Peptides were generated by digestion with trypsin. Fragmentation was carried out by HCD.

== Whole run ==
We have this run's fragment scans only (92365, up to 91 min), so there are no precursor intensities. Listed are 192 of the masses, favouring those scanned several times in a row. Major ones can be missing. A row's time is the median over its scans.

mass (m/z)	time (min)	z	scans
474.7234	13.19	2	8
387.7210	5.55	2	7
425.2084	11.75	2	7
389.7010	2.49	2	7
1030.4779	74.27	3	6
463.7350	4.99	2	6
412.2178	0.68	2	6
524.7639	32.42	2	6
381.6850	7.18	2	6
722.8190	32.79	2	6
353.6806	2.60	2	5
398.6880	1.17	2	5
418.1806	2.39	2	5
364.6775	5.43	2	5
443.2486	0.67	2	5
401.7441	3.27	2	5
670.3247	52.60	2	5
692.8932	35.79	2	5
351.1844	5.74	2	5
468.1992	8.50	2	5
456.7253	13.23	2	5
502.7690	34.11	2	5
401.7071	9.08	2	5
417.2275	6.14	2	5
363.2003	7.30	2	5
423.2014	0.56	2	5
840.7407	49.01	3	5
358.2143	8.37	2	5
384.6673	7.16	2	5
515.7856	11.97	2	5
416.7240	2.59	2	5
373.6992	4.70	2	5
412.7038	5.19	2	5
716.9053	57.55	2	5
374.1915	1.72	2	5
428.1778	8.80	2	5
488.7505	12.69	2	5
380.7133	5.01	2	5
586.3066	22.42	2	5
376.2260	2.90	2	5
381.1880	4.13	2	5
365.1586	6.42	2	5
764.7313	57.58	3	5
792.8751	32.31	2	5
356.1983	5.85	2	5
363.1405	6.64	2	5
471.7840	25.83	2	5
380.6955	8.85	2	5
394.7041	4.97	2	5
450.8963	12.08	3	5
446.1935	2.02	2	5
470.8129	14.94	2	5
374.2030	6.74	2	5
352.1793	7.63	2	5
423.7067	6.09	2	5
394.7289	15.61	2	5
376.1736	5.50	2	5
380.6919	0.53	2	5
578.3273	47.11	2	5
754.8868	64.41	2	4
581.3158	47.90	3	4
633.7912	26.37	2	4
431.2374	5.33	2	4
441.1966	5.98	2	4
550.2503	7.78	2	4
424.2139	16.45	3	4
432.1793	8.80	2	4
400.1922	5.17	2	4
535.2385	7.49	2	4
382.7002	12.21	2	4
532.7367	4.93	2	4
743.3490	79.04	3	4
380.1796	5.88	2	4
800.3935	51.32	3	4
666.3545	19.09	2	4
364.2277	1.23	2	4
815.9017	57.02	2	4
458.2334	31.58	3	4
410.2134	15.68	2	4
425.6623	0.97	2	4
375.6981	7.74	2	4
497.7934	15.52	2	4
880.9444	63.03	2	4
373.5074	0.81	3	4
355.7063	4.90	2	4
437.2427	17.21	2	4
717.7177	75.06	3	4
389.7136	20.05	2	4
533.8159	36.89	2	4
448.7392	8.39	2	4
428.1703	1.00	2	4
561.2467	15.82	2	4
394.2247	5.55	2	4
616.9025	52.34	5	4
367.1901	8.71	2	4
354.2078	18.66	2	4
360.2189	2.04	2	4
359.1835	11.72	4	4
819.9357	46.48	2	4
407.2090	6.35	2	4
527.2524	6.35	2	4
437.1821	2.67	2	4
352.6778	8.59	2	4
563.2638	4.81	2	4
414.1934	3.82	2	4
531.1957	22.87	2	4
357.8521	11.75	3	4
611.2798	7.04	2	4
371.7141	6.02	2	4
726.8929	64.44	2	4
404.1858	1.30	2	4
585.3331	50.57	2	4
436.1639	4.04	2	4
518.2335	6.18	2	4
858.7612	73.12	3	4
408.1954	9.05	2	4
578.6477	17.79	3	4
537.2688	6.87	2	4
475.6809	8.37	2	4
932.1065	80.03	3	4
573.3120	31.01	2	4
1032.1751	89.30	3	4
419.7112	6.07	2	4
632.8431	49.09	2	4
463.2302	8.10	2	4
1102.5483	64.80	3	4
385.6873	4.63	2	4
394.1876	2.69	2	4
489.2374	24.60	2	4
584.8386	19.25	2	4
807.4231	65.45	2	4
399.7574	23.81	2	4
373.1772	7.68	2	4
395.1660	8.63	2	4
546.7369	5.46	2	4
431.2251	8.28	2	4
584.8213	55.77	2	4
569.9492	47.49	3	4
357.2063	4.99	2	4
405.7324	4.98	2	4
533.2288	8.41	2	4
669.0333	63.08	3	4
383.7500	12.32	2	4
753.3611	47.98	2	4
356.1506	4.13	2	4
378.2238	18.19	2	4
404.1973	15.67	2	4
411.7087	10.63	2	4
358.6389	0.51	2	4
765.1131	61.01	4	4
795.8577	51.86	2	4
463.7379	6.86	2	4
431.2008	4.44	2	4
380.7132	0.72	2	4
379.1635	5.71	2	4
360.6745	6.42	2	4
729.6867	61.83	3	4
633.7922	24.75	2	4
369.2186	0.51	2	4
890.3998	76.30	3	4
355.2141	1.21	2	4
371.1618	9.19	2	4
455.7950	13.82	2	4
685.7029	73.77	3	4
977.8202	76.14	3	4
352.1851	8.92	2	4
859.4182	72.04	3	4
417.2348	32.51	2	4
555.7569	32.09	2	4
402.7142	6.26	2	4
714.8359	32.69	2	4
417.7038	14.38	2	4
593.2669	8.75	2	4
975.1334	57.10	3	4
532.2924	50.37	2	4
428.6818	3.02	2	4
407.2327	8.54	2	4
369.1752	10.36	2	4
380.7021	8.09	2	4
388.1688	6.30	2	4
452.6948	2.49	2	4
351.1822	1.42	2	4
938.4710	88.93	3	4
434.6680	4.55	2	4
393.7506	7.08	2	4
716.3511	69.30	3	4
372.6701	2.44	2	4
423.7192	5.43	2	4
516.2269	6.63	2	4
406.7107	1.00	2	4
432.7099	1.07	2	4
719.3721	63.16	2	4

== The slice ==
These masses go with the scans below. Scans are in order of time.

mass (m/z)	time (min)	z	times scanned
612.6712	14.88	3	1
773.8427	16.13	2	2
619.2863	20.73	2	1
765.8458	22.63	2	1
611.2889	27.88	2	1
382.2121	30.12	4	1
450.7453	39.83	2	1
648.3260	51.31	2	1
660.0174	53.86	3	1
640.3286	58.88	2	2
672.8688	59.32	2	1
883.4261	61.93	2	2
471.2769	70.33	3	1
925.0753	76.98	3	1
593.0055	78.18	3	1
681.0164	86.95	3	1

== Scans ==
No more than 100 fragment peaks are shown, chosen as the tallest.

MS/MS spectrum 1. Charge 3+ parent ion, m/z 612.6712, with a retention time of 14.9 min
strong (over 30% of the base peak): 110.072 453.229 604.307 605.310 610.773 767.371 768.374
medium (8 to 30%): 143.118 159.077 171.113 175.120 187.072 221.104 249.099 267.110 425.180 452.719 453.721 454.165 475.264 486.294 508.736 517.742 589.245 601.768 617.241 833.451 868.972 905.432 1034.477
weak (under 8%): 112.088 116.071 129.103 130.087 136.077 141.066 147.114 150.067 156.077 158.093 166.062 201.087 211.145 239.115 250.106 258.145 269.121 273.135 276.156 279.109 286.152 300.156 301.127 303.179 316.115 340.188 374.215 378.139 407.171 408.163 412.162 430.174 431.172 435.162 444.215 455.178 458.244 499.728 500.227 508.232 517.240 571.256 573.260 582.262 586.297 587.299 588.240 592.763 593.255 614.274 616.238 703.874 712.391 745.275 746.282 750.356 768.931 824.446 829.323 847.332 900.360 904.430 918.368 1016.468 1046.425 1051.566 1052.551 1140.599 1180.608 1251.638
Best hit: VAEIQRPGENQKPLEK
Estimated confidence: very likely, 90%
Assignments: 143.118 a2 | 486.294 y4 | 171.113 b2 | 868.972 y15²⁺ | 833.451 y14²⁺ | 768.931 y13²⁺ | 129.103 y1-H2O | 712.391 y12²⁺ | 300.156 b3 | 147.114 y1 | 276.156 y2 | 130.087 y1-NH3 | 824.446 y14-H2O²⁺ | 112.088 R-NH3 immonium | 703.874 y12-NH3²⁺ | 258.145 y2-H2O

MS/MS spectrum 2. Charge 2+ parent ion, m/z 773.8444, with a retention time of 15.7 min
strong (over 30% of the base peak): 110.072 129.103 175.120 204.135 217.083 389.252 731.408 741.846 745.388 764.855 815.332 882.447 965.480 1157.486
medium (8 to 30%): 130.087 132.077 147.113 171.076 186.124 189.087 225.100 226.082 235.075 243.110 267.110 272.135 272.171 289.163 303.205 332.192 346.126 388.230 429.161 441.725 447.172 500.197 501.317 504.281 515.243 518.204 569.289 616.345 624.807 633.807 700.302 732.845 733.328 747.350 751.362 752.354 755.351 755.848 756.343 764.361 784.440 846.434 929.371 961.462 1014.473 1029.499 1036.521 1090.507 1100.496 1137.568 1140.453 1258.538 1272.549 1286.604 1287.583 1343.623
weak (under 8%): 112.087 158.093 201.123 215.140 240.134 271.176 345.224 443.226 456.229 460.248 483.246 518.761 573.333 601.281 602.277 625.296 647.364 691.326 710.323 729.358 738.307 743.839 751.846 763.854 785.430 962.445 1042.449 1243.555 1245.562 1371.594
Best hit: TDETAM[+15.9949]HEDLVNR
Estimated confidence: near certain, 99%
Assignments: 175.120 y1 | 882.447 y7 | 741.846 precursor-CH4SO²⁺ | 110.072 H immonium | 745.388 y6 | 965.480 y8-CH4SO | 217.083 b2 | 501.317 y4 | 616.345 y5 | 346.126 b3 | 1036.521 y9-CH4SO | 441.725 y7²⁺ | 289.163 y2 | 1258.538 b11 | 569.289 y10-CH4SO²⁺ | 1137.568 y10-CH4SO | 189.087 a2 | 500.197 b5-H2O | 429.161 b4-H2O | 272.135 y2-NH3 | 518.204 b5 | 447.172 b4 | 515.243 y8²⁺ | 388.230 y3 | 112.087 R-NH3 immonium | 601.281 y10²⁺ | 738.307 b7-CH4SO | 158.093 y1-NH3 | 483.246 y8-CH4SO²⁺
Further peaks fit a co-eluting peptide: NQGREDDNIDTIR, 2+, precursor 773.37. Ions: 243.110 b2 | 389.252 y3 | 504.281 y4 | 700.302 b6 | 731.408 y6 | 815.332 b7 | 846.434 y7 | 929.371 b8 | 961.462 y8 | 1090.507 y9 | 1157.486 b10

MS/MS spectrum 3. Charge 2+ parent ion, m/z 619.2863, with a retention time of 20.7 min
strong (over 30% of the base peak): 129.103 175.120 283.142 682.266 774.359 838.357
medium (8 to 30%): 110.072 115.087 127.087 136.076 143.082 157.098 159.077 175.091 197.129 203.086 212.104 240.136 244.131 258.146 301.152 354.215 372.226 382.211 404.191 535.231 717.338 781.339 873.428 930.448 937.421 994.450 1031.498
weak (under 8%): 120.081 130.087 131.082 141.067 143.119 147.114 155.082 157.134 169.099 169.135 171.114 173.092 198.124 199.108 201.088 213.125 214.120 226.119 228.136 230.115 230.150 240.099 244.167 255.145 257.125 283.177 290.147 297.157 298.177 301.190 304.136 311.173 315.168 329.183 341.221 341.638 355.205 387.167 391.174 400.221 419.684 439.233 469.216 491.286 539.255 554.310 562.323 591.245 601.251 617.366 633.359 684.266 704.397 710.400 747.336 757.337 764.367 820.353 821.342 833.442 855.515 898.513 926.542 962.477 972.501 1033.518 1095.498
Best hit: AATGVGVM[+15.9949]MNDR
Estimated confidence: very likely, 95%
Assignments: 774.359 y7-CH4SO | 838.357 y7 | 175.120 y1 | 283.142 b4-H2O | 682.266 y5 | 143.082 b2 | 930.448 y9-CH4SO | 115.087 a2 | 535.231 y4 | 994.450 y9 | 873.428 y8-CH4SO | 717.338 y6-CH4SO | 301.152 b4 | 781.339 y6 | 258.146 int(TGV) | 1031.498 y10-CH4SO | 212.104 int(ATG-H2O) | 244.131 b3 | 240.136 int(TGV-H2O) | 937.421 y8 | 372.226 a5 | 404.191 y3 | 382.211 b5-H2O | 214.120 int(GVG) | 329.183 int(ATGV) | 1095.498 y10 | 226.119 b3-H2O | 230.115 int(ATG) | 315.168 int(TGVG) | 469.216 y8²⁺ | 400.221 b5 | 290.147 y2 | 439.233 b6-H2O | 821.342 y7-NH3 | 387.167 y3-NH3 | 391.174 y6²⁺ | 304.136 int(GVM[+15.9949]) | 419.684 y7²⁺ | 820.353 y7-H2O

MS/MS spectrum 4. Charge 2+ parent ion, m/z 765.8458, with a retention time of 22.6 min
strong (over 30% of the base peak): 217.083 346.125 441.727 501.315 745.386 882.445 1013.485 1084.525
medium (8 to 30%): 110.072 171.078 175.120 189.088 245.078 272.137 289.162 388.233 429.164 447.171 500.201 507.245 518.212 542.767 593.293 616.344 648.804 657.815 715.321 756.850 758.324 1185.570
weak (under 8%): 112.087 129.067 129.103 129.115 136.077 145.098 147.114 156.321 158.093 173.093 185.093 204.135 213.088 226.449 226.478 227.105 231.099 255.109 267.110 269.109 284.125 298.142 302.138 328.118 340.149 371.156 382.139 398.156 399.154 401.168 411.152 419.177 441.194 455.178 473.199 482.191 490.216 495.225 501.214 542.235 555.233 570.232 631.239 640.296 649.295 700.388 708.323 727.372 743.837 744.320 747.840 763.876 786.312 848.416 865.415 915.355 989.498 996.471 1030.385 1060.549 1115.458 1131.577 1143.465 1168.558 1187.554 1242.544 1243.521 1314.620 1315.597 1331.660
Relative to scan 2, the neutral mass is about 16.00 Da lighter. Recurring here: scan 2's y1, y2, y3, y4, y5, y6, y7 and y7²⁺. Shifted by that mass, divided by the ion's charge: scan 2's b11 to 1242.544, y8²⁺ to 507.245, y10²⁺ to 593.293.
Best hit: TDETAMHEDLVNR
Estimated confidence: near certain, 99%
Assignments: 882.445 y7 | 745.386 y6 | 1013.485 y8 | 217.083 b2 | 441.727 y7²⁺ | 501.315 y4 | 1084.525 y9 | 346.125 b3 | 616.344 y5 | 110.072 H immonium | 500.201 b5-H2O | 175.120 y1 | 593.293 y10²⁺ | 1185.570 y10 | 429.164 b4-H2O | 507.245 y8²⁺ | 518.212 b5 | 289.162 y2 | 447.171 b4 | 189.088 a2 | 657.815 y11²⁺ | 648.804 y11-H2O²⁺ | 388.233 y3 | 756.850 precursor-H2O²⁺ | 715.321 y12²⁺ | 542.767 y9²⁺ | 272.137 y2-NH3 | 245.078 int(DE) | 213.088 int(ET-H2O) | 328.118 b3-H2O | 269.109 int(MH) | 1030.385 b9 | 786.312 b7 | 231.099 int(ET) | 865.415 y7-NH3 | 145.098 int(TA-CO) | 631.239 b6-H2O | 267.110 int(HE) | 649.295 y11-NH3²⁺ | 284.125 int(ETA-H2O) | 915.355 b8 | 1314.620 y11 | 727.372 y6-H2O | 490.216 a5 | 1242.544 b11 | 1143.465 b10 | 382.139 int(HED) | 441.194 int(TAMH) | 173.093 int(TA) | 419.177 a4 | 302.138 int(ETA) | 158.093 y1-NH3 | 996.471 y8-NH3 | 495.225 int(HEDL) | 112.087 R-NH3 immonium | 1168.558 y10-NH3 | 129.115 R immonium

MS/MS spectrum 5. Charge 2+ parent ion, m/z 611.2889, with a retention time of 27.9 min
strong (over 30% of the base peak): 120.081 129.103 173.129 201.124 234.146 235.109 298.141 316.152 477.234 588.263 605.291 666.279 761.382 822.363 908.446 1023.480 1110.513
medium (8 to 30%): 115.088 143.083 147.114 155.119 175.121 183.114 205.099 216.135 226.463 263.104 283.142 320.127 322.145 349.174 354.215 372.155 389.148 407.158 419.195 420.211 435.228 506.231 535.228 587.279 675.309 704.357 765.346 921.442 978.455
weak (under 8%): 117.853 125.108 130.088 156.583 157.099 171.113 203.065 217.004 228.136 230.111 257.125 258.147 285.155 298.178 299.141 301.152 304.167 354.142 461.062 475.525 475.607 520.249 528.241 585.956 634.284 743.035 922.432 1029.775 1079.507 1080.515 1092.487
Relative to scan 3, this peptide measures about 15.99 Da lighter. Recurring here: scan 3's b2, b4, y1 and y4. Shifted by that mass: that scan's y5 to 666.279, y6 to 765.346, y7 to 822.363, y8 to 921.442, y9 to 978.455.
Best hit: AATGVGVMMNDR
Estimated confidence: near certain, 99%
Assignments: 822.363 y7 | 666.279 y5 | 978.455 y9 | 175.121 y1 | 283.142 b4-H2O | 143.083 b2 | 921.442 y8 | 765.346 y6 | 535.228 y4 | 115.088 a2 | 216.135 a3 | 1080.515 y10+i | 1079.507 y10 | 301.152 b4

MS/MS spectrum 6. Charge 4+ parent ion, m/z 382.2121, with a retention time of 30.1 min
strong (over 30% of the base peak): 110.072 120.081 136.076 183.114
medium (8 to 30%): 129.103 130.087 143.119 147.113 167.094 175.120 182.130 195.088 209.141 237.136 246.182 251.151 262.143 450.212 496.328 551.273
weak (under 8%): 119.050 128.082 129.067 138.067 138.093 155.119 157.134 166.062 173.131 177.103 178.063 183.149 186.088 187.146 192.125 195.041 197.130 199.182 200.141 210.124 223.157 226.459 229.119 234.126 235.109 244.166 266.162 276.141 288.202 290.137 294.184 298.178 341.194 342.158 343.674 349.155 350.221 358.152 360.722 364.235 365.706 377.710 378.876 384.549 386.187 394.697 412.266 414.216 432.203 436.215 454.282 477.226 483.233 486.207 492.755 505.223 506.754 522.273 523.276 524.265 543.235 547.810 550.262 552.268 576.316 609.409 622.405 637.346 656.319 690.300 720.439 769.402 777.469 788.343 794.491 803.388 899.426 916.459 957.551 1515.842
Best hit: QVFGHYGQLLHVK
Estimated confidence: near certain, 99%
Assignments: 120.081 F immonium | 110.072 H immonium | 136.076 Y immonium | 129.103 y1-H2O | 237.136 int(HV) | 195.088 int(GH) | 147.113 y1 | 251.151 int(LH) | 209.141 int(HV-CO) | 130.087 y1-NH3 | 496.328 y4 | 450.212 b8-H2O²⁺ | 167.094 int(GH-CO) | 246.182 y2 | 551.273 b5-H2O | 794.491 y7 | 342.158 int(FGH) | 364.235 int(LLH) | 350.221 int(LHV) | 414.216 b4-H2O | 609.409 y5 | 200.141 a2 | 192.125 y3²⁺ | 223.157 int(LH-CO) | 276.141 b5-H2O²⁺ | 957.551 y8 | 210.124 b2-H2O | 358.152 int(GHY) | 186.088 int(GQ) | 377.710 precursor-H2O⁴⁺ | 386.187 b7-H2O²⁺ | 506.754 b9-H2O²⁺ | 777.469 y7-NH3 | 720.439 y6-NH3 | 547.810 y9²⁺ | 899.426 b8-H2O | 505.223 int(FGHY) | 576.316 y10²⁺ | 486.207 int(HYGQ) | 384.549 y10³⁺ | 360.722 y6-NH3²⁺

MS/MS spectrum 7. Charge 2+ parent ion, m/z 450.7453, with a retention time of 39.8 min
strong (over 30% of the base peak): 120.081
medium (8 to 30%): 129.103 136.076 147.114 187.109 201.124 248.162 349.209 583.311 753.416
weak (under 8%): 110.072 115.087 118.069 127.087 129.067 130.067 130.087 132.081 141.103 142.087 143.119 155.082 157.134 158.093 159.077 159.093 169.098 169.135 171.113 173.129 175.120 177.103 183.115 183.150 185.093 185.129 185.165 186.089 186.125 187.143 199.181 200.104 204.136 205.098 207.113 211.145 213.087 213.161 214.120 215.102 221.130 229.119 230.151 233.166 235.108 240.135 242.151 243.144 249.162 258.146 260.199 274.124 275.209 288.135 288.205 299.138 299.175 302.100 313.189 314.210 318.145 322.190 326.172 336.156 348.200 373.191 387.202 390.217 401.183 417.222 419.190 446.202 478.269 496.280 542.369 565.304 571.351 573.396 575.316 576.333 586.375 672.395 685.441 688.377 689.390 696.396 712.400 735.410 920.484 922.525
Best hit: FGISFTTK
Estimated confidence: near certain, 99%
Assignments: 120.081 F immonium | 129.103 y1-H2O | 753.416 y7 | 583.311 y5 | 201.124 int(IS) | 147.114 y1 | 248.162 y2 | 349.209 y3 | 177.103 a2 | 205.098 b2 | 130.087 y1-NH3 | 143.119 int(GI-CO) | 696.396 y6 | 235.108 int(SF) | 496.280 y4 | 171.113 int(GI) | 207.113 int(SF-CO) | 258.146 int(GIS) | 173.129 int(IS-CO) | 230.151 y2-H2O | 318.145 int(SFT-H2O) | 478.269 y4-H2O | 336.156 int(SFT) | 240.135 int(GIS-H2O) | 565.304 y5-H2O | 183.115 int(IS-H2O) | 735.410 y7-H2O | 387.202 b4-H2O

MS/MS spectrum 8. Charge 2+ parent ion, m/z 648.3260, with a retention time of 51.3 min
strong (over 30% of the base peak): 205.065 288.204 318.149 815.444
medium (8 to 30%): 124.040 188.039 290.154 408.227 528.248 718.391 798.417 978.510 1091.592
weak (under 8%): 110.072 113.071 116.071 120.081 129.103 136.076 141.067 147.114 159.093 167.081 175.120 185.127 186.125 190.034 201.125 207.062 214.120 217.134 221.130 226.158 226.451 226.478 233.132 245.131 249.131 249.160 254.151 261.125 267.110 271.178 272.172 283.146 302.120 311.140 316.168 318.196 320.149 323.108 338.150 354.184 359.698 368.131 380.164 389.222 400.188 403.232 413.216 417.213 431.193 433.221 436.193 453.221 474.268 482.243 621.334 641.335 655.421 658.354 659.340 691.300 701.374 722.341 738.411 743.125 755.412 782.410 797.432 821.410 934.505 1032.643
Best hit: GM[+15.9949]IYPPFADIR
Estimated confidence: near certain, 99%
Assignments: 205.065 b2 | 815.444 y7 | 288.204 y2 | 318.149 b3 | 978.510 y8 | 718.391 y6 | 408.227 y7²⁺ | 528.248 int(PPFAD) | 1091.592 y9 | 290.154 a3 | 798.417 y7-NH3 | 120.081 F immonium | 175.120 y1 | 136.076 Y immonium | 359.698 y6²⁺ | 141.067 b2-CH4SO | 254.151 b3-CH4SO | 797.432 y7-H2O | 621.334 y5 | 431.193 int(PFAD) | 217.134 int(PF-CO) | 245.131 int(PF) | 261.125 int(YP) | 233.132 int(YP-CO) | 403.232 y3 | 641.335 int(PPFADI) | 271.178 y2-NH3 | 474.268 y4 | 316.168 int(PFA) | 417.213 b4-CH4SO

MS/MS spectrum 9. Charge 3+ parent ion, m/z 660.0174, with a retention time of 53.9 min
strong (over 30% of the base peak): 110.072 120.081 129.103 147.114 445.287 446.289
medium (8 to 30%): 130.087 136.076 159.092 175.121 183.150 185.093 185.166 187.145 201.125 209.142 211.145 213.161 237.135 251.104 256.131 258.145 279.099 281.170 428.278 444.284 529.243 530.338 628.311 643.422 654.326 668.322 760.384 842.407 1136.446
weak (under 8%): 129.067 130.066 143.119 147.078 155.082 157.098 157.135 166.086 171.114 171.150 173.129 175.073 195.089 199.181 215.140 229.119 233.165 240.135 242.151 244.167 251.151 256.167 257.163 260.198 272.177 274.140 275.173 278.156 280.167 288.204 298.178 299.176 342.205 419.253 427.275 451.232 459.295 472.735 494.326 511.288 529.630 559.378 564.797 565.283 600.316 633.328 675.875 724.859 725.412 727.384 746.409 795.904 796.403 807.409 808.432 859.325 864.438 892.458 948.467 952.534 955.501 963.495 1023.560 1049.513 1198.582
Best hit: DYIHVVDLADGHIAALQK
Estimated confidence: near certain, 99%
Assignments: 110.072 H immonium | 129.103 y1-H2O | 147.114 y1 | 130.087 y1-NH3 | 251.104 a2 | 136.076 Y immonium | 529.243 b4 | 279.099 b2 | 530.338 y5 | 668.322 b12²⁺ | 628.311 b5 | 643.422 y6 | 760.384 b14²⁺ | 842.407 b7 | 258.145 y2-NH3 | 796.403 b15²⁺+i | 257.163 y2-H2O | 600.316 a5 | 725.412 y14²⁺ | 1198.582 b11 | 795.904 b15²⁺ | 1023.560 y10 | 952.534 y9 | 955.501 b8 | 275.173 y2 | 727.384 b6 | 451.232 int(HVVD) | 675.875 y13²⁺ | 724.859 b13²⁺ | 529.630 y15³⁺ | 459.295 y4 | 256.167 int(IAA) | 419.253 y8²⁺

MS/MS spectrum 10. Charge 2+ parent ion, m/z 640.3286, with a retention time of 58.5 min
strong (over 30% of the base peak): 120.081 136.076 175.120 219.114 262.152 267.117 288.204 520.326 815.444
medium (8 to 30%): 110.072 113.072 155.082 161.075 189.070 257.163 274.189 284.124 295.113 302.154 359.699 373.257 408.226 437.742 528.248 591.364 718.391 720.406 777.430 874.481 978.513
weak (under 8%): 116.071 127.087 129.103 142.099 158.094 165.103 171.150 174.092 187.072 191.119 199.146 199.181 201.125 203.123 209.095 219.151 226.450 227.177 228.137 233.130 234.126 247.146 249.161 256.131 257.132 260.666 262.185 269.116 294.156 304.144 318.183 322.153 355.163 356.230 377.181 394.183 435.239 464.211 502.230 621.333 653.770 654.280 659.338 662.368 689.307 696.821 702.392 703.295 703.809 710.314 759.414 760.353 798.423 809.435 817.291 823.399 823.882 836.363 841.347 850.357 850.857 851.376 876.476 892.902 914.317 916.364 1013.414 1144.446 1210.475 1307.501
Relative to scan 8, this peptide measures about 15.99 Da lighter. Shared peaks include that scan's y1, y2, y5, y6, y6²⁺, y7, y7²⁺ and y8. Shifted by that mass: scan 8's b2 to 189.070, b3 to 302.154.
Best hit: GMIYPPFADIR
Estimated confidence: near certain, 99%
Assignments: 120.081 F immonium | 815.444 y7 | 136.076 Y immonium | 288.204 y2 | 175.120 y1 | 718.391 y6 | 189.070 b2 | 408.226 y7²⁺ | 302.154 b3 | 978.513 y8 | 528.248 int(PPFAD) | 161.075 a2 | 359.699 y6²⁺ | 158.094 y1-NH3 | 621.333 y5 | 798.423 y7-NH3

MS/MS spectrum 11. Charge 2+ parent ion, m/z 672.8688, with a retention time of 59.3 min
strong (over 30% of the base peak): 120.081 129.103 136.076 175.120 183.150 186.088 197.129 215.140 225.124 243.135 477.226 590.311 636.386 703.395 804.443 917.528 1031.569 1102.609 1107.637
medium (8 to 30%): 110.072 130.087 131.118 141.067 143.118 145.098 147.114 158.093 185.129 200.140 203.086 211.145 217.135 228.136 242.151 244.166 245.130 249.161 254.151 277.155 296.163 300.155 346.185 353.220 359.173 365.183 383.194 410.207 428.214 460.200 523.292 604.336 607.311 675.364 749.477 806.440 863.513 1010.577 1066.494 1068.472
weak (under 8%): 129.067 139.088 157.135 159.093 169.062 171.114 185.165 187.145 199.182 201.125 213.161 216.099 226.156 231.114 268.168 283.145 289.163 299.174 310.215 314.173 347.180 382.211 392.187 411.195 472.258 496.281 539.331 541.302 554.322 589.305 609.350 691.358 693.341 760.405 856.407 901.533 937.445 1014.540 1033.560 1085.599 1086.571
Best hit: ELANLTLIMGNR
Estimated confidence: near certain, 99%
Assignments: 804.443 y7 | 215.140 a2 | 703.395 y6 | 590.311 y5 | 477.226 y4 | 1102.609 y10 | 175.120 y1 | 243.135 b2 | 1031.569 y9 | 225.124 b2-H2O | 917.528 y8 | 346.185 y3 | 296.163 b3-H2O | 410.207 b4-H2O | 523.292 b5-H2O | 158.093 y1-NH3 | 460.200 y4-NH3 | 428.214 b4 | 299.174 int(LAN) | 314.173 b3 | 1014.540 y9-NH3 | 289.163 y2 | 541.302 b5

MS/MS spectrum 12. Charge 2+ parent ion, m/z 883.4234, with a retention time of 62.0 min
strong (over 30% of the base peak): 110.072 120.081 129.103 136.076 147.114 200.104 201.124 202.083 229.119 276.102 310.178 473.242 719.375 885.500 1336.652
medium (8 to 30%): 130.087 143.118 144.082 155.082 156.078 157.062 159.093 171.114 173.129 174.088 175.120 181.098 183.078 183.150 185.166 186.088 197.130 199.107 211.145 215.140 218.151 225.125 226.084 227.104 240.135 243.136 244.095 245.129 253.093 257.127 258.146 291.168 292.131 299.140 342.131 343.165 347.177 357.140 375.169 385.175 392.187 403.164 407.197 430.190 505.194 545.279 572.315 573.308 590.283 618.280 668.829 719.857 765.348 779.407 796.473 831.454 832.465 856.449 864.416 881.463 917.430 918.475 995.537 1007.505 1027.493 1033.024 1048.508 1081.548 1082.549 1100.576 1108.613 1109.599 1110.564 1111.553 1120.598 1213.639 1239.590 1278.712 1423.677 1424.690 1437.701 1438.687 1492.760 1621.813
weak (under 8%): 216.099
Best hit: VENSPEDYIFVYYK
Estimated confidence: near certain, 99%
Assignments: 229.119 b2 | 201.124 a2 | 136.076 Y immonium | 129.103 y1-H2O | 120.081 F immonium | 1336.652 y10 | 719.375 y5 | 147.114 y1 | 473.242 y3 | 310.178 y2 | 342.131 int(PED) | 765.348 int(PEDYIF) | 572.315 y4 | 343.165 b3 | 1110.564 y8 | 668.829 y10²⁺ | 995.537 y7 | 505.194 int(PEDY) | 832.465 y6 | 130.087 y1-NH3 | 618.280 int(PEDYI) | 1239.590 y9 | 430.190 b4 | 1424.690 y11+i | 1423.677 y11
Further peaks fit a co-eluting peptide: SGMVLGLGTGSTAAFVVAK, 2+, precursor 883.48. Ions: 218.151 y2 | 276.102 b3 | 375.169 b4 | 545.279 b6 | 1278.712 y14

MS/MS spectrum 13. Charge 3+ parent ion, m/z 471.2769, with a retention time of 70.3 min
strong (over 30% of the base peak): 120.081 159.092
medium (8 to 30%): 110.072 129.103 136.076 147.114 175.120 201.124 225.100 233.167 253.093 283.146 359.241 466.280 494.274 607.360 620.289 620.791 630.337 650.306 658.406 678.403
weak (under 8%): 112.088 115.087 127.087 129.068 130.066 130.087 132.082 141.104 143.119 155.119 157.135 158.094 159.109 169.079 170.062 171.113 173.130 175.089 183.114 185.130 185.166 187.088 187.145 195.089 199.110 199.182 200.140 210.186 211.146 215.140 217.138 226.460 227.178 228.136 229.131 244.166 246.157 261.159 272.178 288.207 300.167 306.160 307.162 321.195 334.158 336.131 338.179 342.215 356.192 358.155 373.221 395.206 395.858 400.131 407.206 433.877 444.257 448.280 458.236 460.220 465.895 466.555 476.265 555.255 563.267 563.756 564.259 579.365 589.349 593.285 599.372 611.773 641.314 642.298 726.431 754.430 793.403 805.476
Best hit: HSIGVLFWLLAR
Estimated confidence: toss-up, 50%
Other candidates: HSIGVLFWILAR (toss-up, 50%)
Assignments (first sequence): 120.081 F immonium | 159.092 W immonium | 175.120 y1 | 658.406 y5 | 494.274 b5 | 110.072 H immonium | 359.241 y3 | 607.360 b6 | 233.167 int(LF-CO) | 201.124 int(SI) | 225.100 b2 | 466.280 a5 | 805.476 y6 | 199.182 int(LL-CO) | 754.430 b7 | 246.157 y2 | 395.206 b4 | 143.119 int(IG-CO) | 476.265 b5-H2O | 171.113 int(IG) | 726.431 a7 | 183.114 int(SI-H2O) | 342.215 y3-NH3 | 589.349 b6-H2O | 261.159 int(LF) | 321.195 y5-NH3²⁺ | 157.135 int(LA-CO) | 579.365 a6 | 185.130 int(LA) | 334.158 int(FW) | 112.088 R-NH3 immonium | 229.131 y2-NH3 | 158.094 y1-NH3 | 227.178 int(LL) | 306.160 int(FW-CO) | 173.130 int(SI-CO)

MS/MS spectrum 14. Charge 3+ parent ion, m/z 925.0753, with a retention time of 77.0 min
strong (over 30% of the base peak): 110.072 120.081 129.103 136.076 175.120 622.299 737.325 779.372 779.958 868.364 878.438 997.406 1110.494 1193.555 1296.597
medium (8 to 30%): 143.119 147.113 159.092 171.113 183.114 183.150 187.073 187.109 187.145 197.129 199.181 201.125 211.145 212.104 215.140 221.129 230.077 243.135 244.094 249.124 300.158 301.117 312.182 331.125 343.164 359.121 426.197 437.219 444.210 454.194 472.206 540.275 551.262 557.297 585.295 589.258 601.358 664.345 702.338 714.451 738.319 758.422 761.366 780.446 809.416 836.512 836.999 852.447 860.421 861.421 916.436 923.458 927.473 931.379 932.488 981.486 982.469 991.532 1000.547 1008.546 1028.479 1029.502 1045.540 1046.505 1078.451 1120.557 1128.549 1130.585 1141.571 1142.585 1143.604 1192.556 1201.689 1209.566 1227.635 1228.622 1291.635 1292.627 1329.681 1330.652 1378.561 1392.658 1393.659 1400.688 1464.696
Best hit: FSYGPDTYFGNEVSVLEMDGQFDR
Estimated confidence: near certain, 99%
Assignments: 136.076 Y immonium | 120.081 F immonium | 175.120 y1 | 997.406 y8 | 622.299 y5 | 1110.494 y9 | 868.364 y7 | 737.325 y6 | 1296.597 y11 | 437.219 y3 | 301.117 int(GNE) | 1209.566 y10 | 343.164 int(NEV) | 931.379 b8 | 1078.451 b9 | 1378.561 b12

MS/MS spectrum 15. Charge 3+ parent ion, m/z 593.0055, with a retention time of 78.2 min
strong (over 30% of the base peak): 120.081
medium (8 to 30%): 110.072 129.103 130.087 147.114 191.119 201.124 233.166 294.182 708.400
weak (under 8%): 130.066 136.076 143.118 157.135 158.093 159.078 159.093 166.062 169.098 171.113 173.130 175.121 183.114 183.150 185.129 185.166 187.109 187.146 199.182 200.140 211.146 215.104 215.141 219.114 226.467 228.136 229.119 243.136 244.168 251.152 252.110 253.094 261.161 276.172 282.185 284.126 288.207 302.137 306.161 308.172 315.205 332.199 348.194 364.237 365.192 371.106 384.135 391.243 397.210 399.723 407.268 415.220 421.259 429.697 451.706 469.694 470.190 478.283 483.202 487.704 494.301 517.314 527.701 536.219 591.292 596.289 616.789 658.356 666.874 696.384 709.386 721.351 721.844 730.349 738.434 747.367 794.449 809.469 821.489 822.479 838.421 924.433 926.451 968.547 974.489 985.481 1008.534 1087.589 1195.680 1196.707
Best hit: AFLLHNLFLDVSIFK
Estimated confidence: near certain, 99%
Assignments: 120.081 F immonium | 191.119 a2 | 129.103 y1-H2O | 147.114 y1 | 233.166 int(FL-CO) | 110.072 H immonium | 294.182 y2 | 130.087 y1-NH3 | 708.400 y6 | 201.124 int(SI) | 219.114 b2 | 821.489 y7 | 809.469 b7 | 261.161 int(FL) | 696.384 b6 | 200.140 int(NL-CO) | 494.301 y4 | 478.283 int(LLHN) | 252.110 int(HN) | 251.152 int(LH) | 228.136 int(NL) | 407.268 y3 | 187.109 int(VS) | 364.237 int(LLH) | 229.119 int(LD) | 968.547 y8 | 173.130 int(SI-CO) | 302.137 int(DVS) | 666.874 y11²⁺ | 215.104 int(DV) | 276.172 y2-H2O | 284.126 int(DVS-H2O) | 183.114 int(SI-H2O) | 169.098 int(VS-H2O) | 332.199 b3 | 348.194 int(SIF) | 415.220 int(LDVS) | 658.356 y11-NH3²⁺ | 1195.680 y10

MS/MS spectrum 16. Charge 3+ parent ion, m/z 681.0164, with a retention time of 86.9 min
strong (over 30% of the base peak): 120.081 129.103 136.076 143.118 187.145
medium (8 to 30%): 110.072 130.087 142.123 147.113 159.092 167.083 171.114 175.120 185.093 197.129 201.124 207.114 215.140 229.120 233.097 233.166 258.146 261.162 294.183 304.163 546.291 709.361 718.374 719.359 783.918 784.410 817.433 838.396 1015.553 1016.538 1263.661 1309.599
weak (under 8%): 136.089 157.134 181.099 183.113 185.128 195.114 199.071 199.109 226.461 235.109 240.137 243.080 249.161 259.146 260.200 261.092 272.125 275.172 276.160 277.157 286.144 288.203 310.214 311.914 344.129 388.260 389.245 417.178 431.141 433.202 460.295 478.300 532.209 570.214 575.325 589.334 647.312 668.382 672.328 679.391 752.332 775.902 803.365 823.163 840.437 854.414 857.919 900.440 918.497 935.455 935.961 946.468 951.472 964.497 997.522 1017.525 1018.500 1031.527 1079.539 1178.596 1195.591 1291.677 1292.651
Best hit: no peptide assigned

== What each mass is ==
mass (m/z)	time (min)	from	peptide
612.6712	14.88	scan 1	VAEIQRPGENQKPLEK
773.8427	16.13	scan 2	TDETAM[+15.9949]HEDLVNR
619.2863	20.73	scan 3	AATGVGVM[+15.9949]MNDR
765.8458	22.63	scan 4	TDETAMHEDLVNR
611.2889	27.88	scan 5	AATGVGVMMNDR
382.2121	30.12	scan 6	QVFGHYGQLLHVK
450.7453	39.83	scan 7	FGISFTTK
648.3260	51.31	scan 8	GM[+15.9949]IYPPFADIR
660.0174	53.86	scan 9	DYIHVVDLADGHIAALQK
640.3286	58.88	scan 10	GMIYPPFADIR
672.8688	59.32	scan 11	ELANLTLIMGNR
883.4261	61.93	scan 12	VENSPEDYIFVYYK
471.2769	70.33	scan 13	HSIGVLFWLLAR (I or L uncertain)
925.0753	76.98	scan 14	FSYGPDTYFGNEVSVLEMDGQFDR
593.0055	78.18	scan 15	AFLLHNLFLDVSIFK
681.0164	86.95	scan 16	unknown